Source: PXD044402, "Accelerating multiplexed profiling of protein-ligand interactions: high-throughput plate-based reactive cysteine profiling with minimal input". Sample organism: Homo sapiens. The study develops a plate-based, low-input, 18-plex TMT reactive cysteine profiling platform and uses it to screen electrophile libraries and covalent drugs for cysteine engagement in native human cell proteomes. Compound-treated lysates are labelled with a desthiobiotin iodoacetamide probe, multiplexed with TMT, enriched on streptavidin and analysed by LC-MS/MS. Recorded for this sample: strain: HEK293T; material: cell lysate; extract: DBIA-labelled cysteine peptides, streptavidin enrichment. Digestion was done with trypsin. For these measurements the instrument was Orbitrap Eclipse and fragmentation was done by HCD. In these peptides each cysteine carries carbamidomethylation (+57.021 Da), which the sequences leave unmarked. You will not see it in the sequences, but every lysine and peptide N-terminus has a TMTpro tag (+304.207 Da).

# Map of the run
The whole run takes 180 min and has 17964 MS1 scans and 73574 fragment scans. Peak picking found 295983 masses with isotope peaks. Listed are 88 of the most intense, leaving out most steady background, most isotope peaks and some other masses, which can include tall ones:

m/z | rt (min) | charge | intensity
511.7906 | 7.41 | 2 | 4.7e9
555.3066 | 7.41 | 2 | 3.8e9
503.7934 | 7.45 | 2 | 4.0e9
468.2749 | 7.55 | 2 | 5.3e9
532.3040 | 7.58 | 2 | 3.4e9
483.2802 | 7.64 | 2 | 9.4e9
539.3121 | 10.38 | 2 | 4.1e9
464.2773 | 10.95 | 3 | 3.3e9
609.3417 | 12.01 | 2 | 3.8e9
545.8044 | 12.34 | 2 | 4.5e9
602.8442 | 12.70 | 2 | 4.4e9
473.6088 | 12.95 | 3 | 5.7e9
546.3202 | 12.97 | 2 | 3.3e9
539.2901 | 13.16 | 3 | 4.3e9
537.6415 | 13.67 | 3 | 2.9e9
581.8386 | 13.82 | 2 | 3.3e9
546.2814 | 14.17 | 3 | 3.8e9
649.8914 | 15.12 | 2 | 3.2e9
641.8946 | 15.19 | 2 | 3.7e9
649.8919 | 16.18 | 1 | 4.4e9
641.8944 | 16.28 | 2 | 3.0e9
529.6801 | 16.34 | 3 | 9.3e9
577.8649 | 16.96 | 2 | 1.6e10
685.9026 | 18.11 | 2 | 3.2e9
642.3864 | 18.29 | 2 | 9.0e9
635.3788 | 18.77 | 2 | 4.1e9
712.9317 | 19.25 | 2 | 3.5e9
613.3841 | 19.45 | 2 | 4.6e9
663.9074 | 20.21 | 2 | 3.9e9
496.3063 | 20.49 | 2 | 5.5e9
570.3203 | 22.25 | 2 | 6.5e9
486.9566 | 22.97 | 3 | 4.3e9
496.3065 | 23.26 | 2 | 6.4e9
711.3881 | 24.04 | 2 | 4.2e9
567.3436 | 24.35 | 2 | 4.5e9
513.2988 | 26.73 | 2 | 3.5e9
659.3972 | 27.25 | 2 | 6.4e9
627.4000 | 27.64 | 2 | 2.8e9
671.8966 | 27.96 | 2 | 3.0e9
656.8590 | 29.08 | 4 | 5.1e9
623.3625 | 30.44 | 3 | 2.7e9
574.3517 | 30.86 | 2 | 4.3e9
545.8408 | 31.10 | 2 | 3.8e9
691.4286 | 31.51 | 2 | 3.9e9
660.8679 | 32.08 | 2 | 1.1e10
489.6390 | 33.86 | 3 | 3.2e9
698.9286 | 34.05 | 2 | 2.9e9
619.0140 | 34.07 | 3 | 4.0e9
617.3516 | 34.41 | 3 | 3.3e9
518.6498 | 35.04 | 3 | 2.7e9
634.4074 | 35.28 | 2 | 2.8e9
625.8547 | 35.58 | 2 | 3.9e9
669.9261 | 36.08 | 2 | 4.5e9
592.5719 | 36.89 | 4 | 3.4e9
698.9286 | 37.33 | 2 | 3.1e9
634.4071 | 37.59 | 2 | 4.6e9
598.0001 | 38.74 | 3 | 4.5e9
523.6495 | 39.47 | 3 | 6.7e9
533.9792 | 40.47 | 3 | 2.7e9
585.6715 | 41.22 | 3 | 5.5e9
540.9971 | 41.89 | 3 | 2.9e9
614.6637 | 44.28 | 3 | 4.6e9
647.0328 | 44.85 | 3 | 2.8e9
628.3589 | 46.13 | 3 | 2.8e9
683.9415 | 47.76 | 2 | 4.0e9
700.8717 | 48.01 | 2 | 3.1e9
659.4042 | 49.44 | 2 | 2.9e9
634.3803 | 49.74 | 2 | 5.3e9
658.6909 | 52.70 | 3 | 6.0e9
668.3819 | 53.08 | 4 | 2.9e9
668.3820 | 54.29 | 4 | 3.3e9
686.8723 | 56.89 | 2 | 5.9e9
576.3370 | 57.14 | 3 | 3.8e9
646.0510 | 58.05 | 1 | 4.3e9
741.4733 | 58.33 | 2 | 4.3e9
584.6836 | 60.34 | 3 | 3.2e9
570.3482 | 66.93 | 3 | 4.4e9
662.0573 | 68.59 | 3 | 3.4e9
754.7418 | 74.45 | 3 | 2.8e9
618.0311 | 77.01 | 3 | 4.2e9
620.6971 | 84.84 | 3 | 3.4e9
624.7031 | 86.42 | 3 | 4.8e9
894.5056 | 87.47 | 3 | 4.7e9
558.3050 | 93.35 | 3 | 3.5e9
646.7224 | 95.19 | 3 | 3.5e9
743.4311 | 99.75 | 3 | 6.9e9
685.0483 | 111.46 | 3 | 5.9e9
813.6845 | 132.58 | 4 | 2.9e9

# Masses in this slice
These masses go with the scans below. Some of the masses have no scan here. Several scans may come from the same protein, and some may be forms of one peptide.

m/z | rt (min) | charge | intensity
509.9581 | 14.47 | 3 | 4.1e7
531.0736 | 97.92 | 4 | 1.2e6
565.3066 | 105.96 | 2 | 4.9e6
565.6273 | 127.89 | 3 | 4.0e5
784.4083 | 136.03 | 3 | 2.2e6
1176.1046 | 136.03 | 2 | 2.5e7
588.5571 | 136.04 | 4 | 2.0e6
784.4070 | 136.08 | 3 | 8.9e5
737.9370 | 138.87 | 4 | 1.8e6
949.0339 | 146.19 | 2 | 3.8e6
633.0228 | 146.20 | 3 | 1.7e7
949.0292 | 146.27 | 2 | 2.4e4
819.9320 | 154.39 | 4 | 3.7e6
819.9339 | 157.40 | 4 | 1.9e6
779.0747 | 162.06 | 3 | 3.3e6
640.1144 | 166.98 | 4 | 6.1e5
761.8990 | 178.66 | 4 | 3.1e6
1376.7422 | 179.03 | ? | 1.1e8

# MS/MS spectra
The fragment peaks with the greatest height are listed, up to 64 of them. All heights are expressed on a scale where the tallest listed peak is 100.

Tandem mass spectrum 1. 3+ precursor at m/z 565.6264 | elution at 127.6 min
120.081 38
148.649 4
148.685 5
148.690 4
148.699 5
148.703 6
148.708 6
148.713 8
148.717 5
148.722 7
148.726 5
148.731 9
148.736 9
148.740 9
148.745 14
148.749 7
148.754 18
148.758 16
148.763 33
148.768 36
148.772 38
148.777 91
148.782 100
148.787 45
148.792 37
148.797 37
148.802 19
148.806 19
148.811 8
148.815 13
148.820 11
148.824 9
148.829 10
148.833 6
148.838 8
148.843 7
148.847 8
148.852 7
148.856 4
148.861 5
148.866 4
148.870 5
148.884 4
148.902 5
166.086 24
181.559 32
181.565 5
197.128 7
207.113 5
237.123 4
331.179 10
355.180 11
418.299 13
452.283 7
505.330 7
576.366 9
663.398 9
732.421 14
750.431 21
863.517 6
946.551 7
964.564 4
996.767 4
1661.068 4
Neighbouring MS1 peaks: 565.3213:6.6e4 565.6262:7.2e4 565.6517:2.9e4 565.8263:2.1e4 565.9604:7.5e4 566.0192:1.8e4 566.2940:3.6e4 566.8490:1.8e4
ID: LSASSLTMESFAF, very strong, 99%
Protein: Heterogeneous nuclear ribonucleoprotein U (HNRNPU, Q00839)
Peak labels: {"166.09": "y1 +F", "237.12": "y2 +A", "418.30": "b1 +L", "505.33": "b2 +S", "576.37": "b3 +A", "663.40": "b4 +S", "750.43": "b5 +S", "863.52": "b6 +L", "964.56": "b7 +T", "732.42": "b5-H2O", "946.55": "b7-H2O", "120.08": "imm(F)"}

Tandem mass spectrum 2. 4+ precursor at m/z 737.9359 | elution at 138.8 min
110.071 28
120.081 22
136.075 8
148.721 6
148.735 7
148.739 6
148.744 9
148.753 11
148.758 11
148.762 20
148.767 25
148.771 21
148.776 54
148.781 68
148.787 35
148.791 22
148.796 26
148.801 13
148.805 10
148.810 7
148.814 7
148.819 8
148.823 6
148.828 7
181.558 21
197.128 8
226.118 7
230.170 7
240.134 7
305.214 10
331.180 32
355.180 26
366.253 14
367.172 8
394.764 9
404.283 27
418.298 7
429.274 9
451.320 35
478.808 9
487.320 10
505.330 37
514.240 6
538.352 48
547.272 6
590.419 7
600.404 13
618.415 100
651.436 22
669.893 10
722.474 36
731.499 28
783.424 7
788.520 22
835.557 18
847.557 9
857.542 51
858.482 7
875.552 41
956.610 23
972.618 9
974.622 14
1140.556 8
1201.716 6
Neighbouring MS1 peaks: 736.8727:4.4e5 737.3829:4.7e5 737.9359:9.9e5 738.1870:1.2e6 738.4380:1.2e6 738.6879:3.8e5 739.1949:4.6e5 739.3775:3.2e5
ID: VTLLGSVIFTFQHTQHLAISK, very strong, 99%
Protein: Trimeric intracellular cation channel type B (TMEM38B, Q9NVV0)
Peak labels: {"451.32": "y1 +K", "538.35": "y2 +S", "651.44": "y3 +I", "722.47": "y4 +A", "835.56": "y5 +L", "972.62": "y6 +H", "1201.72": "y8 +TQ", "669.89": "y9++ +H", "404.28": "b1 +V", "505.33": "b2 +T", "618.42": "b3 +L", "731.50": "b4 +L", "788.52": "b5 +G", "875.55": "b6 +S", "974.62": "b7 +V", "487.32": "b2-H2O", "600.40": "b3-H2O", "857.54": "b6-H2O", "956.61": "b7-H2O", "590.42": "a3", "847.56": "a6", "367.17": "QHT internal", "514.24": "TFQH internal", "110.07": "imm(H)", "120.08": "imm(F)", "305.21": "intact tag"}

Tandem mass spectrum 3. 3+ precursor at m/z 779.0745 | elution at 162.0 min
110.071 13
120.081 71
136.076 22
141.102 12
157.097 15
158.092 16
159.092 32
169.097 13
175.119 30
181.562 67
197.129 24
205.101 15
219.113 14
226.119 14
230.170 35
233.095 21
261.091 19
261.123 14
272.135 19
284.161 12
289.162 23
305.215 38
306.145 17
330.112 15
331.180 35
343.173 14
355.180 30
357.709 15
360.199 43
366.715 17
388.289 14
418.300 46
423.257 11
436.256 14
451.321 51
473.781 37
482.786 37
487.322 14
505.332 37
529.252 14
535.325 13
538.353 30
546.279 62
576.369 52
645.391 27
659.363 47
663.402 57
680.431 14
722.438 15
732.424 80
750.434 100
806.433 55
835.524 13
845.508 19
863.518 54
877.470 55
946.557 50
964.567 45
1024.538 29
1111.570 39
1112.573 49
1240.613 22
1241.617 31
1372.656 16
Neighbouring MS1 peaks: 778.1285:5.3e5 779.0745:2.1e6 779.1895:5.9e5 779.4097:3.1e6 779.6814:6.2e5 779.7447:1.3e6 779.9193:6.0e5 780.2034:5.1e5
Relative to scan 1, the neutral mass is about 640.34 Da heavier. Shared peaks include that scan's b1, b2, b3, b4, b5, b6 and b7. Shifted by that mass: that scan's y1 to 806.43 (y7 here), y2 to 877.47 (y8 here).
ID: LSASSLTMESFAFLWAGGR, very strong, 99%
Protein: Heterogeneous nuclear ribonucleoprotein U (HNRNPU, Q00839)
Peak labels: {"175.12": "y1 +R", "289.16": "y3 +GG", "360.20": "y4 +A", "546.28": "y5 +W", "659.36": "y6 +L", "806.43": "y7 +F", "877.47": "y8 +A", "1024.54": "y9 +F", "1111.57": "y10 +S", "1240.61": "y11 +E", "418.30": "b1 +L", "505.33": "b2 +S", "576.37": "b3 +A", "663.40": "b4 +S", "750.43": "b5 +S", "863.52": "b6 +L", "964.57": "b7 +T", "158.09": "y1-NH3", "272.14": "y3-NH3", "343.17": "y4-NH3", "529.25": "y5-NH3", "487.32": "b2-H2O", "645.39": "b4-H2O", "732.42": "b5-H2O", "845.51": "b6-H2O", "946.56": "b7-H2O", "722.44": "a5", "835.52": "a6", "205.10": "TM-CO internal", "219.11": "FA internal", "233.10": "TM internal", "261.09": "ME internal", "306.15": "SFA internal", "120.08": "imm(F)", "159.09": "imm(W)", "305.22": "intact tag", "1112.57": "y10 isotope", "1241.62": "y11 isotope"}

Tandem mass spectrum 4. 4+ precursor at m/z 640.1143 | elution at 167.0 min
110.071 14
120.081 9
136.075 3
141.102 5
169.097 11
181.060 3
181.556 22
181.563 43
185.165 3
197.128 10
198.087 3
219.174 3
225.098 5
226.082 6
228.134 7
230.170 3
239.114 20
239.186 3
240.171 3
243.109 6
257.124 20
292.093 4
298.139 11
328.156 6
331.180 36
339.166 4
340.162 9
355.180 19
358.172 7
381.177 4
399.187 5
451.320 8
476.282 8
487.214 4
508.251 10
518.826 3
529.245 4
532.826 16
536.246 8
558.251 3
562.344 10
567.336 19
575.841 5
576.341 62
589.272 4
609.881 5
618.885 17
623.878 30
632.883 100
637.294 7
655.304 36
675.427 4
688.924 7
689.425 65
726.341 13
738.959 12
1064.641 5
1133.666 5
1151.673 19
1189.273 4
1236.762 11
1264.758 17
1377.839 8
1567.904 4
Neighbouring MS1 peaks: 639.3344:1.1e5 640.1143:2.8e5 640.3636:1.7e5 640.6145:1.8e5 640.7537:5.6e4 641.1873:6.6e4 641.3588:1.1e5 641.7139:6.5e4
ID: RLETFLSLLVQNLAPAETHT, very strong, 99%
Protein: Inositol polyphosphate 1-phosphatase (INPP1, P49441)
Peak labels: {"257.12": "y2 +HT", "358.17": "y3 +T", "487.21": "y4 +E", "558.25": "y5 +A", "655.30": "y6 +P", "328.16": "y6++", "726.34": "y7 +A", "476.28": "b5++", "1064.64": "b6 +L", "532.83": "b6++", "1151.67": "b7 +S", "576.34": "b7++", "1264.76": "b8 +L", "632.88": "b8++", "1377.84": "b9 +L", "689.43": "b9++", "738.96": "b10++ +V", "239.11": "y2-H2O", "340.16": "y3-H2O", "637.29": "y6-H2O", "1133.67": "b7-H2O", "567.34": "b7-H2O++", "623.88": "b8-H2O++", "1236.76": "a8", "141.10": "AP-CO internal", "169.10": "AP internal", "228.13": "VQ internal", "243.11": "QN internal", "298.14": "PAE internal", "399.19": "PAET internal", "536.25": "PAETH internal", "110.07": "imm(H)", "120.08": "imm(F)"}

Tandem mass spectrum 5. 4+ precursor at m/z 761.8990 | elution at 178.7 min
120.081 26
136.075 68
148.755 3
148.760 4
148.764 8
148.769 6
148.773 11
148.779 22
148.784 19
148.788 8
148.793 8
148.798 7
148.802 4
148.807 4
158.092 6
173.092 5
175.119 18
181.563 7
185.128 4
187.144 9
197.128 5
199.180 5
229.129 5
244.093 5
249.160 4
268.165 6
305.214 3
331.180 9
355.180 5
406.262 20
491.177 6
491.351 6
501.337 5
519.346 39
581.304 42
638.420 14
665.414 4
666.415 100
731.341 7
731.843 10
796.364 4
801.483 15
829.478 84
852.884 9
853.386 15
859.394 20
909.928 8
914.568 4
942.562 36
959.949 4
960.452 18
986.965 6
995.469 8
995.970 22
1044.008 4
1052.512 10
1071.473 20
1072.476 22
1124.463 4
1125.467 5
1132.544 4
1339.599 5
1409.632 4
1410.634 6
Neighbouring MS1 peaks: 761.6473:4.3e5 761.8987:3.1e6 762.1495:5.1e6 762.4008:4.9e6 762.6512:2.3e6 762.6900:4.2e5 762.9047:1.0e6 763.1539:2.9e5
ID: TLFYLIATLNESFRPDYDFSTAR, very strong, 99%
Protein: Repressor of RNA polymerase III transcription MAF1 homolog (MAF1, Q9H063)
Peak labels: {"175.12": "y1 +R", "581.30": "y5", "859.39": "y7 +YD", "1071.47": "y9 +PD", "731.34": "y12++ +SFR", "852.88": "y14++ +NE", "959.95": "y16++ +TL", "995.47": "y17++ +A", "406.26": "b1 +T", "519.35": "b2 +L", "666.42": "b3 +F", "829.48": "b4 +Y", "942.56": "b5 +L", "158.09": "y1-NH3", "229.13": "y2-NH3", "986.97": "y17-NH3++", "501.34": "b2-H2O", "491.35": "a2", "638.42": "a3", "801.48": "a4", "914.57": "a5", "173.09": "AT internal", "185.13": "IA internal", "244.09": "NE internal", "491.18": "PDYD internal", "120.08": "imm(F)", "136.08": "imm(Y)", "305.21": "intact tag", "731.84": "y12++ isotope", "853.39": "y14++ isotope", "1072.48": "y9 isotope"}

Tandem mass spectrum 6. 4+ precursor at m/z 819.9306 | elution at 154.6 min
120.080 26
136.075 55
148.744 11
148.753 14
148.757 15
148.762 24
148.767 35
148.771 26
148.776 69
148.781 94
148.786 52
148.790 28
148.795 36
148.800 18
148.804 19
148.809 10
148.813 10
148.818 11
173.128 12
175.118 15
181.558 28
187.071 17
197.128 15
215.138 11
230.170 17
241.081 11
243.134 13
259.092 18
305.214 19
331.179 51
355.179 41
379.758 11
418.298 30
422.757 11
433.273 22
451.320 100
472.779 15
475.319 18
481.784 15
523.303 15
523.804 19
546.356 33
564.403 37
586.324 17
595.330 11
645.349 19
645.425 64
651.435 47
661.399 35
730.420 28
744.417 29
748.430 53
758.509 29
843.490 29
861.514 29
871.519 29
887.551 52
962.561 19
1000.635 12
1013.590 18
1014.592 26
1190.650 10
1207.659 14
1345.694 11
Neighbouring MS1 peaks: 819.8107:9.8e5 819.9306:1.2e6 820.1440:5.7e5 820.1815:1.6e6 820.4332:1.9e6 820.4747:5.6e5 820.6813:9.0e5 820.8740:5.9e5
ID: IGWSLTTSGMLLGEEEFSYGYSLK, strong, 90%
Protein: Heterogeneous nuclear ribonucleoprotein U (HNRNPU, Q00839)
Peak labels: {"451.32": "y1 +K", "564.40": "y2 +L", "651.44": "y3 +S", "871.52": "y5 +GY", "418.30": "b1 +I", "475.32": "b2 +G", "661.40": "b3 +W", "748.43": "b4 +S", "861.51": "b5 +L", "962.56": "b6 +T", "1207.66": "b9 +TSG", "730.42": "b4-H2O", "120.08": "imm(F)", "136.08": "imm(Y)", "305.21": "intact tag"}

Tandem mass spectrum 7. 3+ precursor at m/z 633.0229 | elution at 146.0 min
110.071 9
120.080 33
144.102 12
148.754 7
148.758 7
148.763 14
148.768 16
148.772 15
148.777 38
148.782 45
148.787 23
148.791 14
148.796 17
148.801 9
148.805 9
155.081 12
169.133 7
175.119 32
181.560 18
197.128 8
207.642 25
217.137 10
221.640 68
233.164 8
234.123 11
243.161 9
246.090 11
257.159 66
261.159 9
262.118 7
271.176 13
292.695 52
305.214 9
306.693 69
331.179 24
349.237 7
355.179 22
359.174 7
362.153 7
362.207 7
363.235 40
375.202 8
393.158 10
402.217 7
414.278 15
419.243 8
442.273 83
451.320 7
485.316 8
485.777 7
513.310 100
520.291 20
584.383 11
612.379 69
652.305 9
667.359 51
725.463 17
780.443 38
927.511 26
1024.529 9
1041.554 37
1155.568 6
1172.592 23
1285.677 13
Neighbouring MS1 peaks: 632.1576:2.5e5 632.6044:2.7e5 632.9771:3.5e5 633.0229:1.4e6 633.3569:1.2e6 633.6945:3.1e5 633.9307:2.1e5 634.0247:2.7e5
ID: HAVLMNFLFTMLR, very strong, 99%
Protein: Coatomer subunit gamma-1 (COPG1, Q9Y678)
Peak labels: {"175.12": "y1 +R", "419.24": "y3 +ML", "520.29": "y4 +T", "667.36": "y5 +F", "780.44": "y6 +L", "927.51": "y7 +F", "1041.55": "y8 +N", "1172.59": "y9 +M", "1285.68": "y10 +L", "442.27": "b1 +H", "221.64": "b1++", "513.31": "b2 +A", "257.16": "b2++", "612.38": "b3 +V", "306.69": "b3++", "725.46": "b4 +L", "363.24": "b4++", "485.78": "b6++ +MN", "271.18": "y2-NH3", "402.22": "y3-NH3", "1024.53": "y8-NH3", "1155.57": "y9-NH3", "414.28": "a1", "485.32": "a2", "584.38": "a3", "233.16": "FL-CO internal", "234.12": "NF-CO internal", "246.09": "MN internal", "261.16": "FL internal", "262.12": "NF internal", "359.17": "LMN internal", "362.21": "LFT internal", "375.20": "NFL internal", "393.16": "MNF internal", "110.07": "imm(H)", "120.08": "imm(F)", "305.21": "intact tag"}

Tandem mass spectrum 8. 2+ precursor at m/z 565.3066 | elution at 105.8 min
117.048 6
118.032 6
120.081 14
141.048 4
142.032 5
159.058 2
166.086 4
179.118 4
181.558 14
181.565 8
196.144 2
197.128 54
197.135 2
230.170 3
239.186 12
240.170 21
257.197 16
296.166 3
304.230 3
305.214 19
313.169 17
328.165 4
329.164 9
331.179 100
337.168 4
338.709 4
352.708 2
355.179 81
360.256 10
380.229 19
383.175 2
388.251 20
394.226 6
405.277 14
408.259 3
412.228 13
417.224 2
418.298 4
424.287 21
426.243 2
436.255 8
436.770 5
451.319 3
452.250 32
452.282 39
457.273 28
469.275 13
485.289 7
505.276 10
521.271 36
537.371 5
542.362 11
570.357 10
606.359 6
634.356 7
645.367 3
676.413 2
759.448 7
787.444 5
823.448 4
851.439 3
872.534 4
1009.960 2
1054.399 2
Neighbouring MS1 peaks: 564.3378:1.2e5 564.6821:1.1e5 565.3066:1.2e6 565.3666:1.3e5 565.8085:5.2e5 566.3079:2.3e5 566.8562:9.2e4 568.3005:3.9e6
ID: none found

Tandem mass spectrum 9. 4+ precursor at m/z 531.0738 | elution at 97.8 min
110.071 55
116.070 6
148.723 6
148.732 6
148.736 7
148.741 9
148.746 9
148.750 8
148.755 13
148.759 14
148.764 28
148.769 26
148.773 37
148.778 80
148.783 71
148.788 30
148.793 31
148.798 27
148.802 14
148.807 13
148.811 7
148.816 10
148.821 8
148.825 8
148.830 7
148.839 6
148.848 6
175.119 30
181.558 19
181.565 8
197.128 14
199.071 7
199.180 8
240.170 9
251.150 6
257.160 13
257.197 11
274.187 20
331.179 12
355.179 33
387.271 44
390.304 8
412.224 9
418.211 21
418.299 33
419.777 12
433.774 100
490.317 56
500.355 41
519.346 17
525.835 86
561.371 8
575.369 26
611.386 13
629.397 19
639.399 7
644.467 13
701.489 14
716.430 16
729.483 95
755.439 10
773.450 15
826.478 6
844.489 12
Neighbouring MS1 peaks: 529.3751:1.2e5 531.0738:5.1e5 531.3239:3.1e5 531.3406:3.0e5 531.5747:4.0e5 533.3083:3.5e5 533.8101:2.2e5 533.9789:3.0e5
ID: LTPLHLAVQAGSEIIVR, very strong, 99%
Protein: Rabankyrin-5 (ANKFY1, Q9P2R3)
Peak labels: {"175.12": "y1 +R", "274.19": "y2 +V", "387.27": "y3 +I", "500.36": "y4 +I", "629.40": "y5 +E", "716.43": "y6 +S", "773.45": "y7 +G", "844.49": "y8 +A", "418.30": "b1 +L", "519.35": "b2 +T", "729.48": "b4 +PL", "433.77": "b5++ +H", "490.32": "b6++ +L", "525.84": "b7++ +A", "575.37": "b8++ +V", "639.40": "b9++ +Q", "257.16": "y2-NH3", "611.39": "y5-H2O", "755.44": "y7-H2O", "826.48": "y8-H2O", "390.30": "a1", "701.49": "a4", "251.15": "LH internal", "110.07": "imm(H)"}

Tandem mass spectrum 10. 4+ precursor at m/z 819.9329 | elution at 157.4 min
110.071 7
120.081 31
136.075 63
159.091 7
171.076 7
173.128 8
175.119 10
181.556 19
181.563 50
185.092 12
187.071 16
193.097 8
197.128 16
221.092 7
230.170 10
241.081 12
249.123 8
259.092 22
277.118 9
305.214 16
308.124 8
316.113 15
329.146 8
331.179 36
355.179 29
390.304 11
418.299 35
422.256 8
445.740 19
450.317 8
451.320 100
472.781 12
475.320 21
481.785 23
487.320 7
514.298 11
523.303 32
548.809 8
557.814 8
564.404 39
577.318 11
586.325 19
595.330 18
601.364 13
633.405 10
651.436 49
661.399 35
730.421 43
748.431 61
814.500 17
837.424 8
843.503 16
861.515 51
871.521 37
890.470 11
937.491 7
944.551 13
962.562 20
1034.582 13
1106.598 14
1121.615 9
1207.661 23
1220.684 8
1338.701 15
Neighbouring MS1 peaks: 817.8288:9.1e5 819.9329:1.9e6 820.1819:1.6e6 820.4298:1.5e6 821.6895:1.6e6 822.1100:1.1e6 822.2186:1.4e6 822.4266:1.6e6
The same precursor as scan 6, but 3 min later. Recurring here: scan 6's b4, b5, b6, b9, y1, y2, y3 and y5.
ID: IGWSLTTSGMLLGEEEFSYGYSLK, very strong, 99%
Protein: Heterogeneous nuclear ribonucleoprotein U (HNRNPU, Q00839)
Peak labels: {"451.32": "y1 +K", "564.40": "y2 +L", "651.44": "y3 +S", "814.50": "y4 +Y", "871.52": "y5 +G", "1034.58": "y6 +Y", "1121.62": "y7 +S", "418.30": "b1 +I", "475.32": "b2 +G", "661.40": "b3 +W", "748.43": "b4 +S", "861.52": "b5 +L", "962.56": "b6 +T", "1207.66": "b9 +TSG", "1338.70": "b10 +M", "730.42": "b4-H2O", "843.50": "b5-H2O", "944.55": "b6-H2O", "390.30": "a1", "633.41": "a3", "187.07": "GE internal", "193.10": "YG-CO internal", "221.09": "YG internal", "241.08": "EE-H2O internal", "249.12": "EF-CO internal", "259.09": "EE internal", "277.12": "EF internal", "308.12": "SYG internal", "316.11": "GEE internal", "120.08": "imm(F)", "136.08": "imm(Y)", "159.09": "imm(W)", "305.21": "intact tag"}

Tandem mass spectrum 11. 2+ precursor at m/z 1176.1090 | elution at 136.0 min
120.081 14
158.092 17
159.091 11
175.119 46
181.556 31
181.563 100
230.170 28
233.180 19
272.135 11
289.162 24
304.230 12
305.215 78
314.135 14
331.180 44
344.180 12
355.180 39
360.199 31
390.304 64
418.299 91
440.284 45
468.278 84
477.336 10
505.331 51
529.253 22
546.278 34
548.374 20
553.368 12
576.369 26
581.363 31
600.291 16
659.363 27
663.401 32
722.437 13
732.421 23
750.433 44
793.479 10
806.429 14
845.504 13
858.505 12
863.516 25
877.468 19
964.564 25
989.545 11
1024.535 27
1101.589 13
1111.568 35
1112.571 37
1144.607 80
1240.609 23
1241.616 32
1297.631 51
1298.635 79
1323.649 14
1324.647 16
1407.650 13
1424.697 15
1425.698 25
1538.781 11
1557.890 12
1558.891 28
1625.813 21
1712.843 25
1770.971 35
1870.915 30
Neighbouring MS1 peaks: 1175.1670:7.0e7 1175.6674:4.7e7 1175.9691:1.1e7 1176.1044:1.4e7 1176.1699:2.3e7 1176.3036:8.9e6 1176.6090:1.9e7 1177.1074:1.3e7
Against scan 3, this peptide measures about 16.00 Da heavier. Recurring here: scan 3's y4, y5, y6, y7, y8, y9, y10 and y11.
ID: LSASSLTM(+15.99)ESFAFLWAGGR, very strong, 99%
Protein: Heterogeneous nuclear ribonucleoprotein U (HNRNPU, Q00839)
Peak labels: {"175.12": "y1 +R", "289.16": "y3 +GG", "360.20": "y4 +A", "546.28": "y5 +W", "659.36": "y6 +L", "806.43": "y7 +F", "877.47": "y8 +A", "1024.54": "y9 +F", "1111.57": "y10 +S", "1240.61": "y11 +E", "418.30": "b1 +L", "505.33": "b2 +S", "576.37": "b3 +A", "663.40": "b4 +S", "750.43": "b5 +S", "863.52": "b6 +L", "964.56": "b7 +T", "158.09": "y1-NH3", "272.14": "y3-NH3", "529.25": "y5-NH3", "1323.65": "y12-CH4SO", "1424.70": "y13-CH4SO", "732.42": "b5-H2O", "845.50": "b6-H2O", "390.30": "a1", "477.34": "a2", "548.37": "a3", "722.44": "a5", "120.08": "imm(F)", "159.09": "imm(W)", "305.22": "intact tag", "1112.57": "y10 isotope", "1241.62": "y11 isotope", "1324.65": "y12-CH4SO isotope", "1425.70": "y13-CH4SO isotope"}

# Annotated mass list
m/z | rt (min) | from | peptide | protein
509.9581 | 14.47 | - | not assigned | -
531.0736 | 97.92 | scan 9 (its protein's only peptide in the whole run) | LTPLHLAVQAGSEIIVR | ANKFY1 (rests on one peptide)
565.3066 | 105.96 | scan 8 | not assigned | -
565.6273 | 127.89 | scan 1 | LSASSLTMESFAF | HNRNPU
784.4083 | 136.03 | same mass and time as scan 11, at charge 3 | LSASSLTM(+15.99)ESFAFLWAGGR | HNRNPU
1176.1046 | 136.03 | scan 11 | LSASSLTM(+15.99)ESFAFLWAGGR | HNRNPU
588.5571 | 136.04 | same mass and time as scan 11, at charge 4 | LSASSLTM(+15.99)ESFAFLWAGGR | HNRNPU
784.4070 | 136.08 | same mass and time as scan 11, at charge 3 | LSASSLTM(+15.99)ESFAFLWAGGR | HNRNPU
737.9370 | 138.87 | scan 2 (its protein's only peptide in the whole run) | VTLLGSVIFTFQHTQHLAISK | TMEM38B (rests on one peptide)
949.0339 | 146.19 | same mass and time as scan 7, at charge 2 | HAVLMNFLFTMLR | COPG1
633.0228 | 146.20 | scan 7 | HAVLMNFLFTMLR | COPG1
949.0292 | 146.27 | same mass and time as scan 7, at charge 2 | HAVLMNFLFTMLR | COPG1
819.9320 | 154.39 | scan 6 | IGWSLTTSGMLLGEEEFSYGYSLK | HNRNPU
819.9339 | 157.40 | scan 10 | IGWSLTTSGMLLGEEEFSYGYSLK | HNRNPU
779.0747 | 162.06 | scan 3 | LSASSLTMESFAFLWAGGR | HNRNPU
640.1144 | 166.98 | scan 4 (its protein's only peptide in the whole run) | RLETFLSLLVQNLAPAETHT | INPP1 (rests on one peptide)
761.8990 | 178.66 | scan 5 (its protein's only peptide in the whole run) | TLFYLIATLNESFRPDYDFSTAR | MAF1 (rests on one peptide)
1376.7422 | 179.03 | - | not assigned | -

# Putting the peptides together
- Scans 1, 3, 6, 10 and 11: 3 peptides of Heterogeneous nuclear ribonucleoprotein U (HNRNPU, Q00839). These scans cover residues 306-324 and 361-384 of its 825 residues.